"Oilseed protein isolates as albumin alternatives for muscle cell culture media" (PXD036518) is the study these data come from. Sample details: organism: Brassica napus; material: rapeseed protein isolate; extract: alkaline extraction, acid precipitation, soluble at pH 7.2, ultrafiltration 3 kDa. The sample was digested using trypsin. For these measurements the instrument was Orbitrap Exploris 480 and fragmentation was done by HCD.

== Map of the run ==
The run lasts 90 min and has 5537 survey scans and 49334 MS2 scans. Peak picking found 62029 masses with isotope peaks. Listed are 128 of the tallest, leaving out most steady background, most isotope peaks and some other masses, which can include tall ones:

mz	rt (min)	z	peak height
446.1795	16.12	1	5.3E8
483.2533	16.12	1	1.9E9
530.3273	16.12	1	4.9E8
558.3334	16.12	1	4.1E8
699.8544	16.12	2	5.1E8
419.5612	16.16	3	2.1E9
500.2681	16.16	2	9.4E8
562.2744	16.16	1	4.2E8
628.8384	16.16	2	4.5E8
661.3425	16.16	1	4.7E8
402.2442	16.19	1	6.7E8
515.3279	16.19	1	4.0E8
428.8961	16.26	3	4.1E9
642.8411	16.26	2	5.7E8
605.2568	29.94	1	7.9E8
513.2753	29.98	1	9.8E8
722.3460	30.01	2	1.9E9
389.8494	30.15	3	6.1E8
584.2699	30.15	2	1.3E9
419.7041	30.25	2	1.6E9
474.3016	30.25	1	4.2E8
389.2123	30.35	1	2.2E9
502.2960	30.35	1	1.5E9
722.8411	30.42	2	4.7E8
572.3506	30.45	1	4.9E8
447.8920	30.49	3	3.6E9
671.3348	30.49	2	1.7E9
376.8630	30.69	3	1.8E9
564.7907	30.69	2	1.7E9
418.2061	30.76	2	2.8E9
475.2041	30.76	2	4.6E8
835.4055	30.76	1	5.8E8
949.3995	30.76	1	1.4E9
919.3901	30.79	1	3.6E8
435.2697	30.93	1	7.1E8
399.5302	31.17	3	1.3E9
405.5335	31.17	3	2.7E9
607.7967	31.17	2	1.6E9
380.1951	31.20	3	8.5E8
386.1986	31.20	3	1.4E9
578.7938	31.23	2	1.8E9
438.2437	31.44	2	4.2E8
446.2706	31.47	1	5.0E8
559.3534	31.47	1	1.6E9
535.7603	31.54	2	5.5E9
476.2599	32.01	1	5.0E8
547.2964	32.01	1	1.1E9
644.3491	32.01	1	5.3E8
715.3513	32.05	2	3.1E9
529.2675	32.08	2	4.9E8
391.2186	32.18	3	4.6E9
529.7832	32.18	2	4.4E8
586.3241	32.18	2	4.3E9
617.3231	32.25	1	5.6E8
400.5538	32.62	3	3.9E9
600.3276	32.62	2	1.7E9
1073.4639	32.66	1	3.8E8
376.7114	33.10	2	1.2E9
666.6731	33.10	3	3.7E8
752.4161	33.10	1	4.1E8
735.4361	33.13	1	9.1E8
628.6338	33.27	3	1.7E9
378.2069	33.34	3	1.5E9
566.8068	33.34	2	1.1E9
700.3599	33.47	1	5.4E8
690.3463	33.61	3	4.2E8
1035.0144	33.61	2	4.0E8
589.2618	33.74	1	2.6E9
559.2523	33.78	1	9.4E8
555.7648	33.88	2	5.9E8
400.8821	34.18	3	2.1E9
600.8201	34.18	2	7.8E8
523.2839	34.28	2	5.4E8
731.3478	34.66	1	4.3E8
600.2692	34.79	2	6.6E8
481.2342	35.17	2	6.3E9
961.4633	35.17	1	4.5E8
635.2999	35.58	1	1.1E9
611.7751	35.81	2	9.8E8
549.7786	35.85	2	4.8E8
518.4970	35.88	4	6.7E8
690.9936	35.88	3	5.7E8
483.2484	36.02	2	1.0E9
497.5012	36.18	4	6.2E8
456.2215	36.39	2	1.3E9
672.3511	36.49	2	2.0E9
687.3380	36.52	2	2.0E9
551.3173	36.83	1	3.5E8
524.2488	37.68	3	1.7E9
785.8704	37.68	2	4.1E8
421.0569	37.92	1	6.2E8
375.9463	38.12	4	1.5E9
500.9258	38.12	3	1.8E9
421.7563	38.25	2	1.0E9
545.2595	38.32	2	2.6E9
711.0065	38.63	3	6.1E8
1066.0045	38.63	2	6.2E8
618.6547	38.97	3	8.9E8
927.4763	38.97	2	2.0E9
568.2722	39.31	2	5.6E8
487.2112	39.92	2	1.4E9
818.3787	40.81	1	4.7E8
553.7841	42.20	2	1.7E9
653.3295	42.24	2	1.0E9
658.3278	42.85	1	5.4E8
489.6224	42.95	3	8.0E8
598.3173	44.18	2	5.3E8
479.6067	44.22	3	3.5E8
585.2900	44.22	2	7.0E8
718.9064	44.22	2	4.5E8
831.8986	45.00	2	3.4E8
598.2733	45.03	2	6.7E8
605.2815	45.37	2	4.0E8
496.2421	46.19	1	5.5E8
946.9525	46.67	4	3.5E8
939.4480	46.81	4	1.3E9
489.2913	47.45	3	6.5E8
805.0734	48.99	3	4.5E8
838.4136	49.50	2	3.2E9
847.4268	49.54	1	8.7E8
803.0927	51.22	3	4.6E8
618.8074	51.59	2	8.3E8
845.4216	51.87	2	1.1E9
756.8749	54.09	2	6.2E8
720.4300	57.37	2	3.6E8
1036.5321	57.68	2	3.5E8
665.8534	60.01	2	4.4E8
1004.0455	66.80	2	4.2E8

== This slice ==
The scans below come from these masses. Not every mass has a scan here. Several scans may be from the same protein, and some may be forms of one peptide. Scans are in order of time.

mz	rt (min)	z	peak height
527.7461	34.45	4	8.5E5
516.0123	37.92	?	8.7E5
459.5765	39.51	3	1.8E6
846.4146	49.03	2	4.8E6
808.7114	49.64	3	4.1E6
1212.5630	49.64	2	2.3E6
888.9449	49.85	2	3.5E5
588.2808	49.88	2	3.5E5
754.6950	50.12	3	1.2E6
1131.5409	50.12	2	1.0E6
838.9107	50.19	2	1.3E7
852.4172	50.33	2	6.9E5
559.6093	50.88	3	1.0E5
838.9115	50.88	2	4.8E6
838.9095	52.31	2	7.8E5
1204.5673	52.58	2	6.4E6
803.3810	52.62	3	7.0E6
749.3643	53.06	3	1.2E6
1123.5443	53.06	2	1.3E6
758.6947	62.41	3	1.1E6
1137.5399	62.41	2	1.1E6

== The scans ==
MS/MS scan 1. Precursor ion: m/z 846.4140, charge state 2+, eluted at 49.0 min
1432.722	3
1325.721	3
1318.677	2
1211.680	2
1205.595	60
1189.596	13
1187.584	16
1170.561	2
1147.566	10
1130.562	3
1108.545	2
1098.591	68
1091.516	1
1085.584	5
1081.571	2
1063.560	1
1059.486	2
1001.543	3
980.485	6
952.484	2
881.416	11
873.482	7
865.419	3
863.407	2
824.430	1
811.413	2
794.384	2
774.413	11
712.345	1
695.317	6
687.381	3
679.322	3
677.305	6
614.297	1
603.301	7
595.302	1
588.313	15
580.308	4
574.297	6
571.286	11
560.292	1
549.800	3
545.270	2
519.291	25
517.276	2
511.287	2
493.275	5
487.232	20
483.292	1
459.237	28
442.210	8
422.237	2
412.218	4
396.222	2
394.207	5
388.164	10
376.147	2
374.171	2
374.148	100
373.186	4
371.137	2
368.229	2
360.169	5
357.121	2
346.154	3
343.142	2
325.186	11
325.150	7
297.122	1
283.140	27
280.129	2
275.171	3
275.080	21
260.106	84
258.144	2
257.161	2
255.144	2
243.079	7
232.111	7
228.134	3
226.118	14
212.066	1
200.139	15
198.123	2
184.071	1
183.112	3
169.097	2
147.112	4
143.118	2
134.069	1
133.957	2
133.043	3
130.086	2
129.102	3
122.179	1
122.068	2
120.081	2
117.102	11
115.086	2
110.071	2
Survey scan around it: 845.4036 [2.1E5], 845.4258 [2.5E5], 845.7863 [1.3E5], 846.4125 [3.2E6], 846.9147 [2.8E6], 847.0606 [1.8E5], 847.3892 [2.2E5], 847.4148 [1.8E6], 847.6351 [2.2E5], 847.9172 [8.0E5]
Suggested sequence: no reliable match

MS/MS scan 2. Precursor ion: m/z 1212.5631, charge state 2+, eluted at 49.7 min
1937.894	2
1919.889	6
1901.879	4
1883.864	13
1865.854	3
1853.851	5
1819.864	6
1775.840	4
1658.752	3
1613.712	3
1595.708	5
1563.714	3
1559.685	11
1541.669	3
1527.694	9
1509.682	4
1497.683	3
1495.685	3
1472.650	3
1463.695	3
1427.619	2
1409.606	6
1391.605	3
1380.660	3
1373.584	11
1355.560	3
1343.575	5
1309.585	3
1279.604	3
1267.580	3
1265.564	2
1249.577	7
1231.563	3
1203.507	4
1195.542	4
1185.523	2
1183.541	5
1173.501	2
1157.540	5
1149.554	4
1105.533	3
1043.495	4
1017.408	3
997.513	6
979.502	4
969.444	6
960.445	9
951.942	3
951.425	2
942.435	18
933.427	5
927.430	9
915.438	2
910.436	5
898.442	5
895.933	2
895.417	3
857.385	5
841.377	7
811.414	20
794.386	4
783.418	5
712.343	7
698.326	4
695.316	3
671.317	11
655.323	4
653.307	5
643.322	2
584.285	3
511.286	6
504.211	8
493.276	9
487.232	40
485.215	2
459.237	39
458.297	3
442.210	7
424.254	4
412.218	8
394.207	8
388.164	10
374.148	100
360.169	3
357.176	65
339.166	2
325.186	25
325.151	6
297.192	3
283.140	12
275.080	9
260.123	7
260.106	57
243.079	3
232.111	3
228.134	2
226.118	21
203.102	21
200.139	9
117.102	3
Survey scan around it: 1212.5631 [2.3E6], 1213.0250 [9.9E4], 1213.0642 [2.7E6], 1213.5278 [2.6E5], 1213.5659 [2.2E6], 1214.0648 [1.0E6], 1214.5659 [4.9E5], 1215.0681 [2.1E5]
Suggested sequence: VC[+57.0215]NIPQVSVC[+57.0215]PFQK[+162.0528]TM[+15.9949]PGPS
ID confidence: strong
Matched peaks: 200.139 is internal NI-28, 203.102 is y2, 226.118 is internal PQ, 228.134 is internal NI, 232.111 is a2, 260.106 is b2, 260.123 is y3, 275.080 is internal C[+57.0215]N, 325.186 is internal NIP, 339.166 is y4-18, 357.176 is y4, 374.148 is b3, 388.164 is internal C[+57.0215]NI, 412.218 is internal PQVS, 459.237 is a4, 485.215 is internal C[+57.0215]NIP, 487.232 is b4, 504.211 is y5, 511.286 is internal PQVSV, 584.285 is b5, 671.317 is internal PQVSVC[+57.0215], 695.316 is b6-17, 712.343 is b6, 783.418 is a7, 794.386 is b7-17, 811.414 is b7, 898.442 is b8, 910.436 is b14^2, 960.445 is y16-18^2, 969.444 is y16^2, 979.502 is b9-18, 997.513 is b9, 1157.540 is b10, 1249.577 is y10-18, 1267.580 is y10, 1409.606 is y11-18, 1427.619 is y11, 1595.708 is y13-18, 1613.712 is y13, 1819.864 is b14, 1919.889 is y16-18, 1937.894 is y16

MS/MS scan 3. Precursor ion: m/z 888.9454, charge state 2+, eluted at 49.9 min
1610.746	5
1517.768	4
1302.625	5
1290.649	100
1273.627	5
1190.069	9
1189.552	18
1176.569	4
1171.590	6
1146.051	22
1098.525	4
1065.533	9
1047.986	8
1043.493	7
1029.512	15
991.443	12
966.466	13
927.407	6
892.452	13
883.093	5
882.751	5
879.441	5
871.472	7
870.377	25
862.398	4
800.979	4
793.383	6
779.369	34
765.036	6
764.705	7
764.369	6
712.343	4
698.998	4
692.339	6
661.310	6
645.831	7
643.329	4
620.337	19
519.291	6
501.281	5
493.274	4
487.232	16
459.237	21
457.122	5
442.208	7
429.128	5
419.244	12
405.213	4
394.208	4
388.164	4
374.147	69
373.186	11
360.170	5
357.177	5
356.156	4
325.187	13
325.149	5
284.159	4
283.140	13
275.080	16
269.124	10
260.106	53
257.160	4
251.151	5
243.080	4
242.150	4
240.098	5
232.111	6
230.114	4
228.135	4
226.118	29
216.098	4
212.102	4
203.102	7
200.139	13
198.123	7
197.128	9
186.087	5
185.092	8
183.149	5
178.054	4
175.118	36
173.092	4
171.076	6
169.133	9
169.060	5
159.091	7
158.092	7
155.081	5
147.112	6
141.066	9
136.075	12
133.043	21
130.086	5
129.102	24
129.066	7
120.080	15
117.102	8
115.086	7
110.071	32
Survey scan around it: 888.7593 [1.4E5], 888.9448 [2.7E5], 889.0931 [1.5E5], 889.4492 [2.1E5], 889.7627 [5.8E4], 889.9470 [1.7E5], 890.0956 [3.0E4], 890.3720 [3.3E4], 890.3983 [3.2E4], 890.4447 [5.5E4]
Against scan 2, the neutral mass is about 647.24 Da lighter. Recurring here: scan 2's b2, b3, b4 and b6. Moved by the same mass, divided by the ion's charge: that scan's y10 to 620.337 (y5 here), y13 to 966.466 (y8 here), y16 to 1290.649 (y11 here), y16^2 to 645.831 (y11^2 here).
Suggested sequence: VC[+57.0215]NIPQVSVC[+57.0215]PFQKT
ID confidence: very strong
Matched peaks: 120.080 is imm(F), 133.043 is imm(C(cam)), 232.111 is a2, 260.106 is b2, 325.187 is internal NIP, 373.186 is internal PFQ, 374.147 is b3, 388.164 is internal C[+57.0215]NI, 459.237 is a4, 487.232 is b4, 501.281 is internal PFQK, 620.337 is y5, 645.831 is y11^2, 712.343 is b6, 862.398 is y7-17, 879.441 is y7, 966.466 is y8, 1065.533 is y9, 1176.569 is y10-17, 1273.627 is y11-17, 1290.649 is y11, 1517.768 is y13

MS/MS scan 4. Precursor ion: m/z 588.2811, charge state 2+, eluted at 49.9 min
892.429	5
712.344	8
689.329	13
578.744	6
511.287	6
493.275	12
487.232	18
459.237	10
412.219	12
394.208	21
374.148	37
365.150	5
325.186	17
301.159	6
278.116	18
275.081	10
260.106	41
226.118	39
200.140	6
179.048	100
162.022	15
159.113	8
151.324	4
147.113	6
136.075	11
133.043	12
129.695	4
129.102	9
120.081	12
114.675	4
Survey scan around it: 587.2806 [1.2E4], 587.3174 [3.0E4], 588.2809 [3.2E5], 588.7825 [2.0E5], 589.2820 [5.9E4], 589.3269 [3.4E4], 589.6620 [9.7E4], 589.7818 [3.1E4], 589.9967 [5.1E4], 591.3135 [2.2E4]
Against scan 3, the neutral mass is about 601.33 Da lighter. Recurring here: that scan's b2, b3, b4 and b6. Moved by the same mass: that scan's y7 to 278.116 (y2 here), y11 to 689.329 (y6 here).
Suggested sequence: VC[+57.0215]NIPQVSVC[+57.0215]
ID confidence: very strong
Matched peaks: 133.043 is imm(C(cam)), 179.048 is y1, 226.118 is internal PQ, 260.106 is b2, 275.081 is internal C[+57.0215]N, 278.116 is y2, 325.186 is internal NIP, 365.150 is y3, 374.148 is b3, 412.219 is internal PQVS, 459.237 is a4, 487.232 is b4, 511.287 is internal PQVSV, 689.329 is y6, 712.344 is b6

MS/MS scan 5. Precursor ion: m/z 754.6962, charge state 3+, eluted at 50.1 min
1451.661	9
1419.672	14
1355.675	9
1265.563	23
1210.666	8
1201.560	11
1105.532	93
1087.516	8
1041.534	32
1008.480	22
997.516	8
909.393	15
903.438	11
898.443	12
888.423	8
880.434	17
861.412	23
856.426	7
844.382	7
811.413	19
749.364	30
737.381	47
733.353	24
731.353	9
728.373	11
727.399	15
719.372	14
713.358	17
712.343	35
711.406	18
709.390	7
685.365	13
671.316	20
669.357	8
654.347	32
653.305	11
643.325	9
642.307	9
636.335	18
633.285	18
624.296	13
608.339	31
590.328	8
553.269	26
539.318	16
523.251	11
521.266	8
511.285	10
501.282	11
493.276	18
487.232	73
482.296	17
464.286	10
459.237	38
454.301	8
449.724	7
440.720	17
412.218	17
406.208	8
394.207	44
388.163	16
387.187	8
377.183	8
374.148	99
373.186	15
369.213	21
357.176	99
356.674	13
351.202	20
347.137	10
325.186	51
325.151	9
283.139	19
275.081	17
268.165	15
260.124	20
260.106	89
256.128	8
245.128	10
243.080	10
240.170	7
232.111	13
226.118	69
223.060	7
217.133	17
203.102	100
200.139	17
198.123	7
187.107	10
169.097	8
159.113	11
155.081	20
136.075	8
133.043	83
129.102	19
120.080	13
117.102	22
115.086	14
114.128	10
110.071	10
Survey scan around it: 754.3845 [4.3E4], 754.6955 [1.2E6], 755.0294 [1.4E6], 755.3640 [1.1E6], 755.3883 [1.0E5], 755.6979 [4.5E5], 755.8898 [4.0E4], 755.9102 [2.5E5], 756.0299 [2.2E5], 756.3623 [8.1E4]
Compared with scan 2, the neutral mass is about 162.04 Da lighter. Shared peaks include that scan's b4, b6, b7, b8, b9, y2, y3 and y4. Moved by the same mass, divided by the ion's charge: scan 2's y10 to 1105.532, y11 to 1265.563, y13 to 1451.661, y16^2 to 888.423.
Suggested sequence: VC[+57.0215]NIPQVSVC[+57.0215]PFQKTM[+15.9949]PGPS
ID confidence: very strong
Matched peaks: 120.080 is imm(F), 133.043 is imm(C(cam)), 155.081 is internal PG, 159.113 is internal VS-28, 169.097 is internal VS-18, 187.107 is internal VS, 198.123 is internal PQ-28, 203.102 is y2, 217.133 is internal PF-28, 226.118 is internal PQ, 232.111 is a2, 245.128 is internal PF, 260.106 is b2, 260.124 is y3, 275.081 is internal C[+57.0215]N, 325.186 is internal NIP, 347.137 is internal SVC[+57.0215], 357.176 is y4, 373.186 is internal PFQ, 374.148 is b3, 377.183 is internal KTM[+15.9949], 388.163 is internal C[+57.0215]NI, 412.218 is internal PQVS, 459.237 is a4, 487.232 is b4, 501.282 is internal PFQK, 511.285 is internal PQVSV, 553.269 is y10^2, 633.285 is y11^2, 669.357 is y7-64, 671.316 is internal PQVSVC[+57.0215], 712.343 is b6, 733.353 is y7, 749.364 is internal PFQKTM[+15.9949], 811.413 is b7, 844.382 is y8-17, 856.426 is y16-64^2, 861.412 is y8, 880.434 is b8-18, 888.423 is y16^2, 898.443 is b8, 997.516 is b9, 1008.480 is y9, 1041.534 is y10-64, 1087.516 is y10-18, 1105.532 is y10, 1201.560 is y11-64, 1265.563 is y11, 1451.661 is y13

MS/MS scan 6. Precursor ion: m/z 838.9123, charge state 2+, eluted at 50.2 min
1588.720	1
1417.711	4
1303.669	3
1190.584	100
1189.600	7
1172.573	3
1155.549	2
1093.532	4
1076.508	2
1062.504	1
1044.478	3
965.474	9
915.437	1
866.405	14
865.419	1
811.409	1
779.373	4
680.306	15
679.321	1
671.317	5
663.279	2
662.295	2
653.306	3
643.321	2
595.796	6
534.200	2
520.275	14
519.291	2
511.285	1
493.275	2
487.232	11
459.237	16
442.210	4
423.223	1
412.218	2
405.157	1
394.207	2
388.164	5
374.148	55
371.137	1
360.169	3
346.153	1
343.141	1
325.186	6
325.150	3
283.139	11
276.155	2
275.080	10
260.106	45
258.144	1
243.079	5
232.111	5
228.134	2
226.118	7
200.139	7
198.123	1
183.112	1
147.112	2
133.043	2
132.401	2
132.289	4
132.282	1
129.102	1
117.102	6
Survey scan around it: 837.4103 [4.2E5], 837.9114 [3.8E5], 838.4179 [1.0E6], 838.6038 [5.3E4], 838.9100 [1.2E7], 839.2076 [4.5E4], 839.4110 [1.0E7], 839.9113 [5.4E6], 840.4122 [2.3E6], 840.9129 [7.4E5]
Compared with scan 3, the neutral mass is about 100.07 Da lighter. The peaks in common include that scan's b2, b3 and b4. Shifted by that mass: scan 3's y5 to 520.275 (y4 here), y7 to 779.373 (y6 here), y8 to 866.405 (y7 here), y9 to 965.474 (y8 here), y11 to 1190.584 (y10 here).
Suggested sequence: VC[+57.0215]NIPQVSVC[+57.0215]PFQ[+0.9840]K
ID confidence: very strong
Matched peaks: 129.102 is y1-18, 133.043 is imm(C(cam)), 147.112 is y1, 198.123 is internal PQ-28, 200.139 is internal NI-28, 226.118 is internal PQ, 228.134 is internal NI, 232.111 is a2, 258.144 is y2-18, 260.106 is b2, 275.080 is internal C[+57.0215]N, 276.155 is y2, 325.186 is internal NIP, 346.153 is a3, 374.148 is b3, 388.164 is internal C[+57.0215]NI, 405.157 is internal C[+57.0215]PF, 412.218 is internal PQVS, 423.223 is y3, 459.237 is a4, 487.232 is b4, 511.285 is internal PQVSV, 520.275 is y4, 534.200 is internal C[+57.0215]PFQ[+0.9840], 595.796 is y10^2, 663.279 is y5-17, 671.317 is internal PQVSVC[+57.0215], 680.306 is y5, 779.373 is y6, 811.409 is b7, 866.405 is y7, 965.474 is y8, 1076.508 is y9-17, 1093.532 is y9, 1172.573 is y10-18, 1190.584 is y10, 1303.669 is y11, 1417.711 is y12

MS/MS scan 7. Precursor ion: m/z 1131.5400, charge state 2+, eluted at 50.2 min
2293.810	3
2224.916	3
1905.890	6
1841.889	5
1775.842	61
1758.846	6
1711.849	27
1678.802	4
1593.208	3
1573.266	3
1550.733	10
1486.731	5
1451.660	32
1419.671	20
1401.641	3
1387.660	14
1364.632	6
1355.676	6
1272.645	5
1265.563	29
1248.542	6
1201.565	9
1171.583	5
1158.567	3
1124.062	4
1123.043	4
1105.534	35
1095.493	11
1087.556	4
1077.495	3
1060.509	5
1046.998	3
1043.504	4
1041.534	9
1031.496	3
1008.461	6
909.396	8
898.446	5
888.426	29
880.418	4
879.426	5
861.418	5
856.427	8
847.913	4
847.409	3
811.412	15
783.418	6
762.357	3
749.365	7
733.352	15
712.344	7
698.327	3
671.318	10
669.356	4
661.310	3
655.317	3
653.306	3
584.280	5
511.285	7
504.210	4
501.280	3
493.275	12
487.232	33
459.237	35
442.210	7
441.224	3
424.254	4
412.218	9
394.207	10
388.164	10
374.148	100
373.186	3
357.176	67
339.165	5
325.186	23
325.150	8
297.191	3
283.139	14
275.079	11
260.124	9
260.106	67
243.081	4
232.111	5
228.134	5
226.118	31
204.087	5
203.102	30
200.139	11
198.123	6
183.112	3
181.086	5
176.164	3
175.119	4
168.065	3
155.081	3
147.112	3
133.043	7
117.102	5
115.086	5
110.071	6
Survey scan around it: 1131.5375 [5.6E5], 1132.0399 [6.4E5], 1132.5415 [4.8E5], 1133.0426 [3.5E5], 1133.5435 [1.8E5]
Same neutral mass as scan 5, at another charge and at about the same time. Recurring here: that scan's y3, y4, y7, y8, y10, y11, y13 and y16^2.
Suggested sequence: VC[+57.0215]NIPQVSVC[+57.0215]PFQKTM[+15.9949]PGPS
ID confidence: very strong
Matched peaks: 133.043 is imm(C(cam)), 155.081 is internal PG, 198.123 is internal PQ-28, 200.139 is internal NI-28, 203.102 is y2, 226.118 is internal PQ, 228.134 is internal NI, 232.111 is a2, 260.106 is b2, 260.124 is y3, 275.079 is internal C[+57.0215]N, 325.186 is internal NIP, 339.165 is y4-18, 357.176 is y4, 373.186 is internal PFQ, 374.148 is b3, 388.164 is internal C[+57.0215]NI, 412.218 is internal PQVS, 459.237 is a4, 487.232 is b4, 501.280 is internal PFQK, 504.210 is y5, 511.285 is internal PQVSV, 584.280 is b5, 669.356 is y7-64, 671.318 is internal PQVSVC[+57.0215], 712.344 is b6, 733.352 is y7, 749.365 is internal PFQKTM[+15.9949], 783.418 is a7, 811.412 is b7, 856.427 is y16-64^2, 861.418 is y8, 879.426 is y16-18^2, 888.426 is y16^2, 898.446 is b8, 1041.534 is y10-64, 1105.534 is y10, 1201.565 is y11-64, 1248.542 is y11-17, 1265.563 is y11, 1364.632 is y12, 1387.660 is y13-64, 1451.660 is y13, 1486.731 is y14-64, 1550.733 is y14, 1678.802 is y15, 1711.849 is y16-64, 1775.842 is y16, 1841.889 is b16-64, 1905.890 is b16

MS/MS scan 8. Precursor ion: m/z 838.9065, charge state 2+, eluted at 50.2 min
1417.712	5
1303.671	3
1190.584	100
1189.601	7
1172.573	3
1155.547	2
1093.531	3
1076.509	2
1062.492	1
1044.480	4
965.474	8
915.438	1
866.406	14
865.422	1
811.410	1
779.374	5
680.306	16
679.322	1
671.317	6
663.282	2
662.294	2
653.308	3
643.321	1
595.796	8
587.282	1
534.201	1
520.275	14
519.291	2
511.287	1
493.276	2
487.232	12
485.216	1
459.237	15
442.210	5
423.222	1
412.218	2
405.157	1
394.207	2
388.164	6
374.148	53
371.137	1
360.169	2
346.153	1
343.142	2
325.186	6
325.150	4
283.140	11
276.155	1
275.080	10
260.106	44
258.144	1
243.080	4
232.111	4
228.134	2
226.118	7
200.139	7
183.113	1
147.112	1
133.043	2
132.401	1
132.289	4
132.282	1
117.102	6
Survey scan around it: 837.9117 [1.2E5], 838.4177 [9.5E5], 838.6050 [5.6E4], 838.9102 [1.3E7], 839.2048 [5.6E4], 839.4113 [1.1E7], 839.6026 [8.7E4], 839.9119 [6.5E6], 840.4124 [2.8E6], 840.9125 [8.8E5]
Same precursor as scan 6 and at about the same time. The peaks in common include scan 6's y6, y7, y8, y9, y10, y10^2, y11 and y12.
Suggested sequence: VC[+57.0215]NIPQVSVC[+57.0215]PFQ[+0.9840]K
ID confidence: very strong
Matched peaks: 133.043 is imm(C(cam)), 147.112 is y1, 200.139 is internal NI-28, 226.118 is internal PQ, 228.134 is internal NI, 232.111 is a2, 258.144 is y2-18, 260.106 is b2, 275.080 is internal C[+57.0215]N, 276.155 is y2, 325.186 is internal NIP, 346.153 is a3, 374.148 is b3, 388.164 is internal C[+57.0215]NI, 405.157 is internal C[+57.0215]PF, 412.218 is internal PQVS, 423.222 is y3, 459.237 is a4, 485.216 is internal C[+57.0215]NIP, 487.232 is b4, 511.287 is internal PQVSV, 520.275 is y4, 534.201 is internal C[+57.0215]PFQ[+0.9840], 587.282 is y10-17^2, 595.796 is y10^2, 663.282 is y5-17, 671.317 is internal PQVSVC[+57.0215], 680.306 is y5, 779.374 is y6, 811.410 is b7, 866.406 is y7, 965.474 is y8, 1076.509 is y9-17, 1093.531 is y9, 1172.573 is y10-18, 1190.584 is y10, 1303.671 is y11, 1417.712 is y12

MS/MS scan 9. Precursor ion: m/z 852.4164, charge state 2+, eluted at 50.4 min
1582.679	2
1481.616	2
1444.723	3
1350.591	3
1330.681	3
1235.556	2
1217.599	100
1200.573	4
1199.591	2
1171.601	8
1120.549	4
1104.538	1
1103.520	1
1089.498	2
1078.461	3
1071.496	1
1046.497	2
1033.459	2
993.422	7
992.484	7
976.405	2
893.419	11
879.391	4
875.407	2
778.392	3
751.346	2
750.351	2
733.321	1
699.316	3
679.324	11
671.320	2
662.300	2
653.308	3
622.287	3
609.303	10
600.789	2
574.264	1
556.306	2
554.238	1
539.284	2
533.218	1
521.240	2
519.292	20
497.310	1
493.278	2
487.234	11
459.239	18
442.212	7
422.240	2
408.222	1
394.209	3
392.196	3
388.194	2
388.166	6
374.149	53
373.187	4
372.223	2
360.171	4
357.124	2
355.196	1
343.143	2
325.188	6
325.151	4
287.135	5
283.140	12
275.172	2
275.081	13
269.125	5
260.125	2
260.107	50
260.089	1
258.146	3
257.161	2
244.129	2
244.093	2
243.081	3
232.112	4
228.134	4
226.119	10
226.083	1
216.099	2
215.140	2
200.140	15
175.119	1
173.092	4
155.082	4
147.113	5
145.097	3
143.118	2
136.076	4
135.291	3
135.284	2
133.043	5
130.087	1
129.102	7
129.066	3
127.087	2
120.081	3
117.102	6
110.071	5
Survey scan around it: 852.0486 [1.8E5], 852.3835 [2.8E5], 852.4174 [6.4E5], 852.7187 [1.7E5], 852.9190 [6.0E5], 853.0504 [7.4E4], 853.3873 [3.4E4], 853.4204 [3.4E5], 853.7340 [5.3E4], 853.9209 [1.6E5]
Against scan 6, the neutral mass is about 27.01 Da heavier. Recurring here: scan 6's b2, b3, b4 and y1. Shifted by that mass, divided by the ion's charge: scan 6's y7 to 893.419, y8 to 992.484, y9 to 1120.549, y10 to 1217.599, y10^2 to 609.303.
Suggested sequence: VC[+57.0215]NIPQVS[+27.9949]VC[+57.0215]PFQK
ID confidence: strong
Matched peaks: 120.081 is imm(F), 129.102 is y1-18, 130.087 is y1-17, 133.043 is imm(C(cam)), 147.113 is y1, 200.140 is internal NI-28, 226.119 is internal PQ, 228.134 is internal NI, 232.112 is a2, 257.161 is y2-18, 258.146 is y2-17, 260.107 is b2, 275.081 is internal C[+57.0215]N, 275.172 is y2, 325.188 is internal NIP, 357.124 is b3-17, 373.187 is internal PFQ, 374.149 is b3, 388.166 is internal C[+57.0215]NI, 422.240 is y3, 459.239 is a4, 487.234 is b4, 519.292 is y4, 533.218 is internal C[+57.0215]PFQ, 539.284 is internal PQVS[+27.9949]V, 600.789 is y10-17^2, 609.303 is y10^2, 662.300 is y5-17, 679.324 is y5, 699.316 is internal PQVS[+27.9949]VC[+57.0215], 778.392 is y6, 875.407 is y7-18, 893.419 is y7, 992.484 is y8, 1103.520 is y9-17, 1120.549 is y9, 1199.591 is y10-18, 1200.573 is y10-17, 1217.599 is y10, 1330.681 is y11, 1444.723 is y12

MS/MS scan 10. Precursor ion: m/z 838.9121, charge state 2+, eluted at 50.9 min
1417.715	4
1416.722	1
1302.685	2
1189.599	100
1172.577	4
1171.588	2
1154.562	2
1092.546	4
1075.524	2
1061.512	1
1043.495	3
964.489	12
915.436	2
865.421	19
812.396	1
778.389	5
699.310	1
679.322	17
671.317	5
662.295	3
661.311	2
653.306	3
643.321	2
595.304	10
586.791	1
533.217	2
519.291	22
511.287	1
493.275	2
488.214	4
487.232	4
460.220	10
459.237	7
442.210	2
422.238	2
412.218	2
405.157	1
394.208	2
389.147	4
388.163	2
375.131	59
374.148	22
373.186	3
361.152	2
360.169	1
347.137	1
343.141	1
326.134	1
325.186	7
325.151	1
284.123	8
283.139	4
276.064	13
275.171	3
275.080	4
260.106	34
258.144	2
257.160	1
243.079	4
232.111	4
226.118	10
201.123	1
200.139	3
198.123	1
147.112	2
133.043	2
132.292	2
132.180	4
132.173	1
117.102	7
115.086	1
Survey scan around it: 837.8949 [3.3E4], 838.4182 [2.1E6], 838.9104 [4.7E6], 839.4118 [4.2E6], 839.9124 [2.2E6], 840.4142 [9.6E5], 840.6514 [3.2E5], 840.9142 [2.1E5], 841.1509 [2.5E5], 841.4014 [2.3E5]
Same precursor as scan 6. A modification may sit on another residue here, which would move the fragments between the two sites. The peaks in common include that scan's b2, y1 and y12.
Suggested sequence: VC[+57.0215]N[+0.9840]IPQVSVC[+57.0215]PFQK
ID confidence: very strong
Matched peaks: 133.043 is imm(C(cam)), 147.112 is y1, 198.123 is internal PQ-28, 226.118 is internal PQ, 232.111 is a2, 257.160 is y2-18, 258.144 is y2-17, 260.106 is b2, 275.171 is y2, 276.064 is internal C[+57.0215]N[+0.9840], 325.186 is internal PQV, 347.137 is a3, 373.186 is internal PFQ, 375.131 is b3, 389.147 is internal C[+57.0215]N[+0.9840]I, 405.157 is internal C[+57.0215]PF, 412.218 is internal PQVS, 422.238 is y3, 460.220 is a4, 488.214 is b4, 511.287 is internal PQVSV, 519.291 is y4, 533.217 is internal C[+57.0215]PFQ, 586.791 is y10-17^2, 595.304 is y10^2, 662.295 is y5-17, 671.317 is internal PQVSVC[+57.0215], 679.322 is y5, 778.389 is y6, 812.396 is b7, 865.421 is y7, 964.489 is y8, 1075.524 is y9-17, 1092.546 is y9, 1171.588 is y10-18, 1172.577 is y10-17, 1189.599 is y10, 1302.685 is y11, 1417.715 is y12

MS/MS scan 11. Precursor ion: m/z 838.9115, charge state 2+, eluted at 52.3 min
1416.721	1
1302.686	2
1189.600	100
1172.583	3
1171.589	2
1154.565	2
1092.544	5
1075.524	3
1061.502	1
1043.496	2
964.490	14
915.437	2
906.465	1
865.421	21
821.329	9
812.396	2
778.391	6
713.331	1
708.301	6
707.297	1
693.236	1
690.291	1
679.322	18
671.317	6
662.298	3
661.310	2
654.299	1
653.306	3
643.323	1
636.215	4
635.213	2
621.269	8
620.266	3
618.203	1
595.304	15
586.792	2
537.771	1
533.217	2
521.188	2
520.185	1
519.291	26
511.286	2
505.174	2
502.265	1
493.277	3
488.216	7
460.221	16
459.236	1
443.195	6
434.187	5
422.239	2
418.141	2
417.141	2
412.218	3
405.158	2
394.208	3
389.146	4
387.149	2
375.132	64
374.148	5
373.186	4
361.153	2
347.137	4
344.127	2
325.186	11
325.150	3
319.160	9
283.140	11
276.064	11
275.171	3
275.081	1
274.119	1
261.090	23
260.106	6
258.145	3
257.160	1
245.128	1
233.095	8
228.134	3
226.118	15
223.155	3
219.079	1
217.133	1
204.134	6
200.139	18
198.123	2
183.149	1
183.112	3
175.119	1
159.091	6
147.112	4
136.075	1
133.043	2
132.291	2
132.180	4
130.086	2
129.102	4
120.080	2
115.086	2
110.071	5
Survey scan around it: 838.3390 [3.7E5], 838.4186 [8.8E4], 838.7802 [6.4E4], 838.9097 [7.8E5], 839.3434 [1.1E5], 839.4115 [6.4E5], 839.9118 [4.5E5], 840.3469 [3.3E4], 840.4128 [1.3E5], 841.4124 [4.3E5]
The same precursor as scan 10. Shared peaks include scan 10's y5, y6, y7, y8, y9, y10, y10^2 and y11.
Suggested sequence: VC[+57.0215]N[+0.9840]IPQVSVC[+57.0215]PFQK
ID confidence: moderate
Matched peaks: 120.080 is imm(F), 129.102 is y1-18, 130.086 is y1-17, 133.043 is imm(C(cam)), 147.112 is y1, 198.123 is internal PQ-28, 200.139 is internal QV-28, 217.133 is internal PF-28, 226.118 is internal PQ, 228.134 is internal QV, 245.128 is internal PF, 257.160 is y2-18, 258.145 is y2-17, 260.106 is b2, 275.171 is y2, 276.064 is internal C[+57.0215]N[+0.9840], 325.186 is internal PQV, 347.137 is a3, 373.186 is internal PFQ, 375.132 is b3, 389.146 is internal C[+57.0215]N[+0.9840]I, 405.158 is internal C[+57.0215]PF, 412.218 is internal PQVS, 422.239 is y3, 460.221 is a4, 488.216 is b4, 502.265 is y4-17, 511.286 is internal PQVSV, 519.291 is y4, 533.217 is internal C[+57.0215]PFQ, 537.771 is y9-18^2, 586.792 is y10-17^2, 595.304 is y10^2, 662.298 is y5-17, 671.317 is internal PQVSVC[+57.0215], 679.322 is y5, 713.331 is b6, 778.391 is y6, 812.396 is b7, 865.421 is y7, 964.490 is y8, 1075.524 is y9-17, 1092.544 is y9, 1171.589 is y10-18, 1172.583 is y10-17, 1189.600 is y10, 1302.686 is y11

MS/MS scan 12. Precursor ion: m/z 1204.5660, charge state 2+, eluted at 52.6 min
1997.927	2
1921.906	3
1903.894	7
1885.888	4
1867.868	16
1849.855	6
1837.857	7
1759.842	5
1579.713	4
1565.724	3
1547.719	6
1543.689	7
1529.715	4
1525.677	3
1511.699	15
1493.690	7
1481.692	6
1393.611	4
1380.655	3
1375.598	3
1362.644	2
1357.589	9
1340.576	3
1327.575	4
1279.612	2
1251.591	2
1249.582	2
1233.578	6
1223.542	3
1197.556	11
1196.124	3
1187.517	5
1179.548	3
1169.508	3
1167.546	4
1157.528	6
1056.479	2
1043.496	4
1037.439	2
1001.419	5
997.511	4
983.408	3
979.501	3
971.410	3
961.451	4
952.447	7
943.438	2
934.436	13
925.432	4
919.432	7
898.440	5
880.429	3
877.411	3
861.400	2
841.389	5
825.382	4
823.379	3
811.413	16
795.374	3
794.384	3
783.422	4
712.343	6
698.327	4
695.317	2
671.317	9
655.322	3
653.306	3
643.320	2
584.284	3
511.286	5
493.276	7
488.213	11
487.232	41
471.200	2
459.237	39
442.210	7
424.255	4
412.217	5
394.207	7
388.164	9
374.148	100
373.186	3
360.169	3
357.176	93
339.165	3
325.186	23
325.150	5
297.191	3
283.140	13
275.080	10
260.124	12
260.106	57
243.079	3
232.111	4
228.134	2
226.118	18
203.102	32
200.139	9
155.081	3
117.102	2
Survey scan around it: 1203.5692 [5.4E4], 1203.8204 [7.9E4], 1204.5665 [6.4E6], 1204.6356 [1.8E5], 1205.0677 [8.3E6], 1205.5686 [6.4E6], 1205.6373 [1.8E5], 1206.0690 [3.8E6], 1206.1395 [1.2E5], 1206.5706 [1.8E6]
Against scan 2, the neutral mass is about 15.99 Da lighter. The peaks in common include that scan's b5, b6, b7, b8, b9, y2, y3 and y4. Shifted by that mass, divided by the ion's charge: scan 2's y5 to 488.213, y10 to 1251.591, y16 to 1921.906, y16^2 to 961.451.
Suggested sequence: VC[+57.0215]NIPQVSVC[+57.0215]PFQK[+162.0528]TMPGPS
ID confidence: strong
Matched peaks: 155.081 is internal PG, 200.139 is internal NI-28, 203.102 is y2, 226.118 is internal PQ, 228.134 is internal NI, 232.111 is a2, 260.106 is b2, 260.124 is y3, 275.080 is internal C[+57.0215]N, 325.186 is internal NIP, 339.165 is y4-18, 357.176 is y4, 373.186 is internal PFQ, 374.148 is b3, 388.164 is internal C[+57.0215]NI, 412.217 is internal PQVS, 459.237 is a4, 487.232 is b4, 488.213 is y5, 511.286 is internal PQVSV, 584.284 is b5, 671.317 is internal PQVSVC[+57.0215], 695.317 is b6-17, 712.343 is b6, 783.422 is a7, 794.384 is b7-17, 811.413 is b7, 861.400 is y7-18, 880.429 is b8-18, 898.440 is b8, 952.447 is b15-17^2, 961.451 is y16^2, 979.501 is b9-18, 997.511 is b9, 1233.578 is y10-18, 1251.591 is y10, 1393.611 is y11-18, 1511.699 is b13-18, 1529.715 is b13, 1579.713 is y13-18, 1903.894 is b15-17, 1921.906 is y16

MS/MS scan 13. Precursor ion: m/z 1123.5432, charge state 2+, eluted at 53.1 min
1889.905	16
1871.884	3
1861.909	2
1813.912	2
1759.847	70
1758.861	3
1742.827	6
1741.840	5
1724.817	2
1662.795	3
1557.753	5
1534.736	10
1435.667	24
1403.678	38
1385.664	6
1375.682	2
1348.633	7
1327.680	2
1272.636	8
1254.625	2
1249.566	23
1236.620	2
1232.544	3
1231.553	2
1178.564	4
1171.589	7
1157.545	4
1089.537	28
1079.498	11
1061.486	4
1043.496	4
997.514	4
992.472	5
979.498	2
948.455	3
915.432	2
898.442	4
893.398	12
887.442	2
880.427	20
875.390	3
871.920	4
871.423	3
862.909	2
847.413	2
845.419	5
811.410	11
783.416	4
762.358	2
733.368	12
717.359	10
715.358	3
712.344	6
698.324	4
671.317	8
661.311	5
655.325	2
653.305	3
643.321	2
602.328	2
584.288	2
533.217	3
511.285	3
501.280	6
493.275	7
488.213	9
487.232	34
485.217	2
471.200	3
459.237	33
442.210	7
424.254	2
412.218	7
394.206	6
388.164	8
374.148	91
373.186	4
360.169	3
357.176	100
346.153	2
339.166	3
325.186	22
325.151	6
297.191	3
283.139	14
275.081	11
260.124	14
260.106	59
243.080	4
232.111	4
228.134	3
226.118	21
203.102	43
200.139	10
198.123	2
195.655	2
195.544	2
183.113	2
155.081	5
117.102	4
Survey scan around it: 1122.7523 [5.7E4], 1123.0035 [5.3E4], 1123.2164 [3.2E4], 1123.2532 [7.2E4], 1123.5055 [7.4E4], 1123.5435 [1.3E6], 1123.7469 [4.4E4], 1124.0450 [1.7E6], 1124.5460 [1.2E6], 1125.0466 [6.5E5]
Against scan 7, the neutral mass is about 15.99 Da lighter. Recurring here: scan 7's b4, b5, b6, b7, b8, y2, y3 and y4. Shifted by that mass: that scan's b16 to 1889.905, y5 to 488.213, y7 to 717.359, y8 to 845.419, y10 to 1089.537.
Suggested sequence: VC[+57.0215]NIPQVSVC[+57.0215]PFQKTMPGPS
ID confidence: very strong
Matched peaks: 155.081 is internal PG, 198.123 is internal PQ-28, 200.139 is internal NI-28, 203.102 is y2, 226.118 is internal PQ, 228.134 is internal NI, 232.111 is a2, 260.106 is b2, 260.124 is y3, 275.081 is internal C[+57.0215]N, 325.186 is internal NIP, 339.166 is y4-18, 346.153 is a3, 357.176 is y4, 373.186 is internal PFQ, 374.148 is b3, 388.164 is internal C[+57.0215]NI, 412.218 is internal PQVS, 459.237 is a4, 485.217 is internal C[+57.0215]NIP, 487.232 is b4, 488.213 is y5, 501.280 is internal PFQK, 511.285 is internal PQVSV, 533.217 is internal C[+57.0215]PFQ, 584.288 is b5, 602.328 is internal PFQKT, 671.317 is internal PQVSVC[+57.0215], 712.344 is b6, 717.359 is y7, 733.368 is internal PFQKTM, 783.416 is a7, 811.410 is b7, 845.419 is y8, 871.423 is b15-17^2, 871.920 is y16-17^2, 880.427 is y16^2, 898.442 is b8, 979.498 is b9-18, 997.514 is b9, 1089.537 is y10, 1157.545 is b10, 1231.553 is y11-18, 1232.544 is y11-17, 1249.566 is y11, 1348.633 is y12, 1435.667 is y13, 1534.736 is y14, 1662.795 is y15, 1741.840 is b15-17, 1742.827 is y16-17, 1758.861 is b15, 1759.847 is y16, 1861.909 is a16, 1871.884 is b16-18, 1889.905 is b16

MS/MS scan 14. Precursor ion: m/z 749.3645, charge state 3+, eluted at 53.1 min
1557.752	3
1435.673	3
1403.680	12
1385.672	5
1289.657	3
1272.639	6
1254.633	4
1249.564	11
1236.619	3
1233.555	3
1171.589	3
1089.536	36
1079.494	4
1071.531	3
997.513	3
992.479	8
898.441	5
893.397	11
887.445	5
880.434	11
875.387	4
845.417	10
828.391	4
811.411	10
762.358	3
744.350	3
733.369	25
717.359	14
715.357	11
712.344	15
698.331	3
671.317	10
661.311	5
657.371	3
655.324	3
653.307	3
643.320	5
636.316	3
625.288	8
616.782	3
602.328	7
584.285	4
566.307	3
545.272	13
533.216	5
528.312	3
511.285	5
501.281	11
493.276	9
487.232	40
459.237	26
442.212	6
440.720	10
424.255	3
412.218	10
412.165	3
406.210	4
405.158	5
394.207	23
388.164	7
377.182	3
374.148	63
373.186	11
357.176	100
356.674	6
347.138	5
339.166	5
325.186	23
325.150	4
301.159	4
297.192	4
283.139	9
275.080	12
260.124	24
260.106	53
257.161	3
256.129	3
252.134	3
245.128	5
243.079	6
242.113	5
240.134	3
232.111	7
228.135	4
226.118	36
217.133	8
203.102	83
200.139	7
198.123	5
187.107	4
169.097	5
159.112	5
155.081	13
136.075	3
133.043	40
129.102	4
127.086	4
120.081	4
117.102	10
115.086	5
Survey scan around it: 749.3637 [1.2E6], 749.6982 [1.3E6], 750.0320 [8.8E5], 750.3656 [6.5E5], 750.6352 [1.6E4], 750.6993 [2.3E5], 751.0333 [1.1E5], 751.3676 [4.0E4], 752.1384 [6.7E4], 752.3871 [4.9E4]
Same neutral mass as scan 13, at another charge and at about the same time. Recurring here: scan 13's y3, y4, y7, y8, y10, y11, y13 and y16^2.
Suggested sequence: VC[+57.0215]NIPQVSVC[+57.0215]PFQKTMPGPS
ID confidence: very strong
Matched peaks: 120.081 is imm(F), 127.086 is internal PG-28, 133.043 is imm(C(cam)), 155.081 is internal PG, 159.112 is internal VS-28, 169.097 is internal VS-18, 187.107 is internal VS, 198.123 is internal PQ-28, 200.139 is internal NI-28, 203.102 is y2, 217.133 is internal PF-28, 226.118 is internal PQ, 228.135 is internal NI, 232.111 is a2, 242.113 is y3-18, 245.128 is internal PF, 252.134 is internal PGP, 257.161 is internal QK, 260.106 is b2, 260.124 is y3, 275.080 is internal C[+57.0215]N, 325.186 is internal NIP, 339.166 is y4-18, 347.138 is internal SVC[+57.0215], 357.176 is y4, 373.186 is internal PFQ, 374.148 is b3, 388.164 is internal C[+57.0215]NI, 405.158 is internal C[+57.0215]PF, 412.218 is internal PQVS, 459.237 is a4, 487.232 is b4, 501.281 is internal PFQK, 511.285 is internal PQVSV, 533.216 is internal C[+57.0215]PFQ, 545.272 is y10^2, 584.285 is b5, 602.328 is internal PFQKT, 625.288 is y11^2, 671.317 is internal PQVSVC[+57.0215], 712.344 is b6, 717.359 is y7, 733.369 is internal PFQKTM, 811.411 is b7, 828.391 is y8-17, 845.417 is y8, 880.434 is y16^2, 898.441 is b8, 992.479 is y9, 997.513 is b9, 1071.531 is y10-18, 1089.536 is y10, 1249.564 is y11, 1435.673 is y13

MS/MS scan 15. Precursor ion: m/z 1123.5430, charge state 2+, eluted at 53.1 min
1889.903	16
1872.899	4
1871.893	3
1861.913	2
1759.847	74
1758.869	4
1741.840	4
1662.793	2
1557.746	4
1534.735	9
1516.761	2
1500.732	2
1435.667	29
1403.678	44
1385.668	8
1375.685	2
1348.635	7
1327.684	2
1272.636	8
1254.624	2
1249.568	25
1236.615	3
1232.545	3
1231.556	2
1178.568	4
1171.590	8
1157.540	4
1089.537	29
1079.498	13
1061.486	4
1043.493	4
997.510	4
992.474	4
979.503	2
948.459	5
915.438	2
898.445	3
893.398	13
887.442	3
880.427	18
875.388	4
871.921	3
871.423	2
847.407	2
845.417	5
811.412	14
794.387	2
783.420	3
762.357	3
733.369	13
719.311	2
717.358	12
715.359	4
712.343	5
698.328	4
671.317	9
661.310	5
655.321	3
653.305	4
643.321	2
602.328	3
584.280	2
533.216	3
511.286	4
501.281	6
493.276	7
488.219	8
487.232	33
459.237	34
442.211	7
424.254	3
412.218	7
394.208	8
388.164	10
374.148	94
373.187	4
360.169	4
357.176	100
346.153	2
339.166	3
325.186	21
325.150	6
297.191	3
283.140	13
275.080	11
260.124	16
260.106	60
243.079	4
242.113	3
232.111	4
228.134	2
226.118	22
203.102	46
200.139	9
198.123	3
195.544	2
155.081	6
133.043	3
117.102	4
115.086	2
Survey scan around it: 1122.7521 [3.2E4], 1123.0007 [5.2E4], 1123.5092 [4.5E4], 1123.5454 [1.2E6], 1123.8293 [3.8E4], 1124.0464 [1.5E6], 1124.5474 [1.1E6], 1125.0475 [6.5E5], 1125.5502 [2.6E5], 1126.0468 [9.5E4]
The same neutral mass as scan 14, in a different charge state and at about the same time. Recurring here: that scan's y3, y4, y7, y8, y10, y11, y13 and y16^2.
Suggested sequence: VC[+57.0215]NIPQVSVC[+57.0215]PFQKTMPGPS
ID confidence: very strong
Matched peaks: 133.043 is imm(C(cam)), 155.081 is internal PG, 198.123 is internal PQ-28, 200.139 is internal NI-28, 203.102 is y2, 226.118 is internal PQ, 228.134 is internal NI, 232.111 is a2, 242.113 is y3-18, 260.106 is b2, 260.124 is y3, 275.080 is internal C[+57.0215]N, 325.186 is internal NIP, 339.166 is y4-18, 346.153 is a3, 357.176 is y4, 373.187 is internal PFQ, 374.148 is b3, 388.164 is internal C[+57.0215]NI, 412.218 is internal PQVS, 459.237 is a4, 487.232 is b4, 488.219 is y5, 501.281 is internal PFQK, 511.286 is internal PQVSV, 533.216 is internal C[+57.0215]PFQ, 584.280 is b5, 602.328 is internal PFQKT, 671.317 is internal PQVSVC[+57.0215], 712.343 is b6, 717.358 is y7, 733.369 is internal PFQKTM, 783.420 is a7, 794.387 is b7-17, 811.412 is b7, 845.417 is y8, 871.423 is b15-17^2, 871.921 is y16-17^2, 880.427 is y16^2, 898.445 is b8, 979.503 is b9-18, 997.510 is b9, 1089.537 is y10, 1157.540 is b10, 1231.556 is y11-18, 1232.545 is y11-17, 1249.568 is y11, 1348.635 is y12, 1435.667 is y13, 1534.735 is y14, 1662.793 is y15, 1741.840 is b15-17, 1758.869 is b15, 1759.847 is y16, 1861.913 is a16, 1871.893 is b16-18, 1872.899 is b16-18 iso1, 1889.903 is b16

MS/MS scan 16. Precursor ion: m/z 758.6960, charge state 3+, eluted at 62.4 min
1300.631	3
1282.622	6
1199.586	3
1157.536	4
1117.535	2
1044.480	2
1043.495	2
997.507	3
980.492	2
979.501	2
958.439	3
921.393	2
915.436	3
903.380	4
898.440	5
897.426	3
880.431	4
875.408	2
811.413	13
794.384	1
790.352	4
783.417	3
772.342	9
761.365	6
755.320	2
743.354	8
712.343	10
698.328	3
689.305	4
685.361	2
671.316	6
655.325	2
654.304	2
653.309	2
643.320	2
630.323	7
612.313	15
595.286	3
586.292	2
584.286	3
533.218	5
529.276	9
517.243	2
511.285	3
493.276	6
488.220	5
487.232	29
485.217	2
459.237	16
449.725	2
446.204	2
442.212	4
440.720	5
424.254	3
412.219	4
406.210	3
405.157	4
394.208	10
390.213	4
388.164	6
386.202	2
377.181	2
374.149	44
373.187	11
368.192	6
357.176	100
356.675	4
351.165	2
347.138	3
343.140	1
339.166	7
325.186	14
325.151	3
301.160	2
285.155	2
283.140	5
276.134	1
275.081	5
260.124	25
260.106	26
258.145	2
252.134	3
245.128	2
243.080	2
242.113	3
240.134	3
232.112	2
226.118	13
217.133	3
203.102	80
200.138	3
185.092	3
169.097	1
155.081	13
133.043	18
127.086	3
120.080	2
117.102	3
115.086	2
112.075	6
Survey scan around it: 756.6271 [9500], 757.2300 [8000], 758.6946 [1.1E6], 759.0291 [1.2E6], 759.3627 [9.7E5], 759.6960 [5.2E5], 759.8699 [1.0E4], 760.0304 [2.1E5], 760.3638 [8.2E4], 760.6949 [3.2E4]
Compared with scan 13, the neutral mass is about 27.99 Da heavier. Recurring here: that scan's b7, b8, b9, b10, y2, y3, y4 and y5. Shifted by that mass: scan 13's y10 to 1117.535.
Suggested sequence: VC[+57.0215]NIPQVSVC[+57.0215]PFQK[+27.9949]TMPGPS
ID confidence: strong
Matched peaks: 120.080 is imm(F), 127.086 is internal PG-28, 133.043 is imm(C(cam)), 155.081 is internal PG, 185.092 is y2-18, 203.102 is y2, 217.133 is internal PF-28, 226.118 is internal PQ, 232.112 is a2, 240.134 is internal K[+27.9949]T-18, 242.113 is y3-18, 245.128 is internal PF, 252.134 is internal PGP, 258.145 is internal K[+27.9949]T, 260.106 is b2, 260.124 is y3, 275.081 is internal C[+57.0215]N, 276.134 is internal FQ, 285.155 is internal QK[+27.9949], 325.186 is internal NIP, 339.166 is y4-18, 347.138 is internal SVC[+57.0215], 357.176 is y4, 368.192 is internal QK[+27.9949]T-18, 373.187 is internal PFQ, 374.149 is b3, 386.202 is internal QK[+27.9949]T, 388.164 is internal C[+57.0215]NI, 405.157 is internal C[+57.0215]PF, 412.219 is internal PQVS, 446.204 is internal VSVC[+57.0215], 459.237 is a4, 485.217 is internal C[+57.0215]NIP, 487.232 is b4, 488.220 is y5, 511.285 is internal PQVSV, 517.243 is internal QK[+27.9949]TM, 529.276 is internal PFQK[+27.9949], 533.218 is internal C[+57.0215]PFQ, 584.286 is b5, 630.323 is internal PFQK[+27.9949]T, 671.316 is internal PQVSVC[+57.0215], 712.343 is b6, 761.365 is internal PFQK[+27.9949]TM, 783.417 is a7, 794.384 is b7-17, 811.413 is b7, 880.431 is b8-18, 898.440 is b8, 979.501 is b9-18, 980.492 is b9-17, 997.507 is b9, 1117.535 is y10, 1157.536 is b10

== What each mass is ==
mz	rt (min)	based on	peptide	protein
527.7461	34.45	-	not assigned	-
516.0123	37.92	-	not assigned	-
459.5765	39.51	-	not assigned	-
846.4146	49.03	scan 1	not assigned	-
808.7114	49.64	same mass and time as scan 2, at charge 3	VC[+57.0215]NIPQVSVC[+57.0215]PFQK[+162.0528]TM[+15.9949]PGPS	NAP1 (or a close relative)
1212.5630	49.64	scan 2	VC[+57.0215]NIPQVSVC[+57.0215]PFQK[+162.0528]TM[+15.9949]PGPS	NAP1 (or a close relative)
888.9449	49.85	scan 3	VC[+57.0215]NIPQVSVC[+57.0215]PFQKT	NAP1 (or a close relative)
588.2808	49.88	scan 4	VC[+57.0215]NIPQVSVC[+57.0215]	NAP1 (or a close relative)
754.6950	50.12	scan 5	VC[+57.0215]NIPQVSVC[+57.0215]PFQKTM[+15.9949]PGPS	NAP1 (or a close relative)
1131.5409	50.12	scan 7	VC[+57.0215]NIPQVSVC[+57.0215]PFQKTM[+15.9949]PGPS	NAP1 (or a close relative)
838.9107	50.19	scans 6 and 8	VC[+57.0215]NIPQVSVC[+57.0215]PFQ[+0.9840]K	NAP1 (or a close relative)
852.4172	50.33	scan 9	VC[+57.0215]NIPQVS[+27.9949]VC[+57.0215]PFQK	NAP1 (or a close relative)
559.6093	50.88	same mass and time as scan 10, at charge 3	VC[+57.0215]N[+0.9840]IPQVSVC[+57.0215]PFQK	NAP1 (or a close relative)
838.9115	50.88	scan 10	VC[+57.0215]N[+0.9840]IPQVSVC[+57.0215]PFQK	NAP1 (or a close relative)
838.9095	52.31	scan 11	VC[+57.0215]N[+0.9840]IPQVSVC[+57.0215]PFQK (uncertain)	NAP1 (or a close relative), if the peptide is right
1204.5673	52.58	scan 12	VC[+57.0215]NIPQVSVC[+57.0215]PFQK[+162.0528]TMPGPS	NAP1 (or a close relative)
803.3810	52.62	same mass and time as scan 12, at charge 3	VC[+57.0215]NIPQVSVC[+57.0215]PFQK[+162.0528]TMPGPS	NAP1 (or a close relative)
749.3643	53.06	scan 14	VC[+57.0215]NIPQVSVC[+57.0215]PFQKTMPGPS	NAP1 (or a close relative)
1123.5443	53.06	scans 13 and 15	VC[+57.0215]NIPQVSVC[+57.0215]PFQKTMPGPS	NAP1 (or a close relative)
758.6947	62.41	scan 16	VC[+57.0215]NIPQVSVC[+57.0215]PFQK[+27.9949]TMPGPS	NAP1 (or a close relative)
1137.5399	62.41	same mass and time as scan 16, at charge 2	VC[+57.0215]NIPQVSVC[+57.0215]PFQK[+27.9949]TMPGPS	NAP1 (or a close relative)

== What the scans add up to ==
- Scans 2, 3, 4, 5, 6, 7, 8, 9, 10, 12, 13, 14, 15 and 16: 4 peptides of Napin (NAP1, P17333). These scans cover residues 160-179 of its 180 residues. Each could also come from a close relative. Scan 11 may belong here too.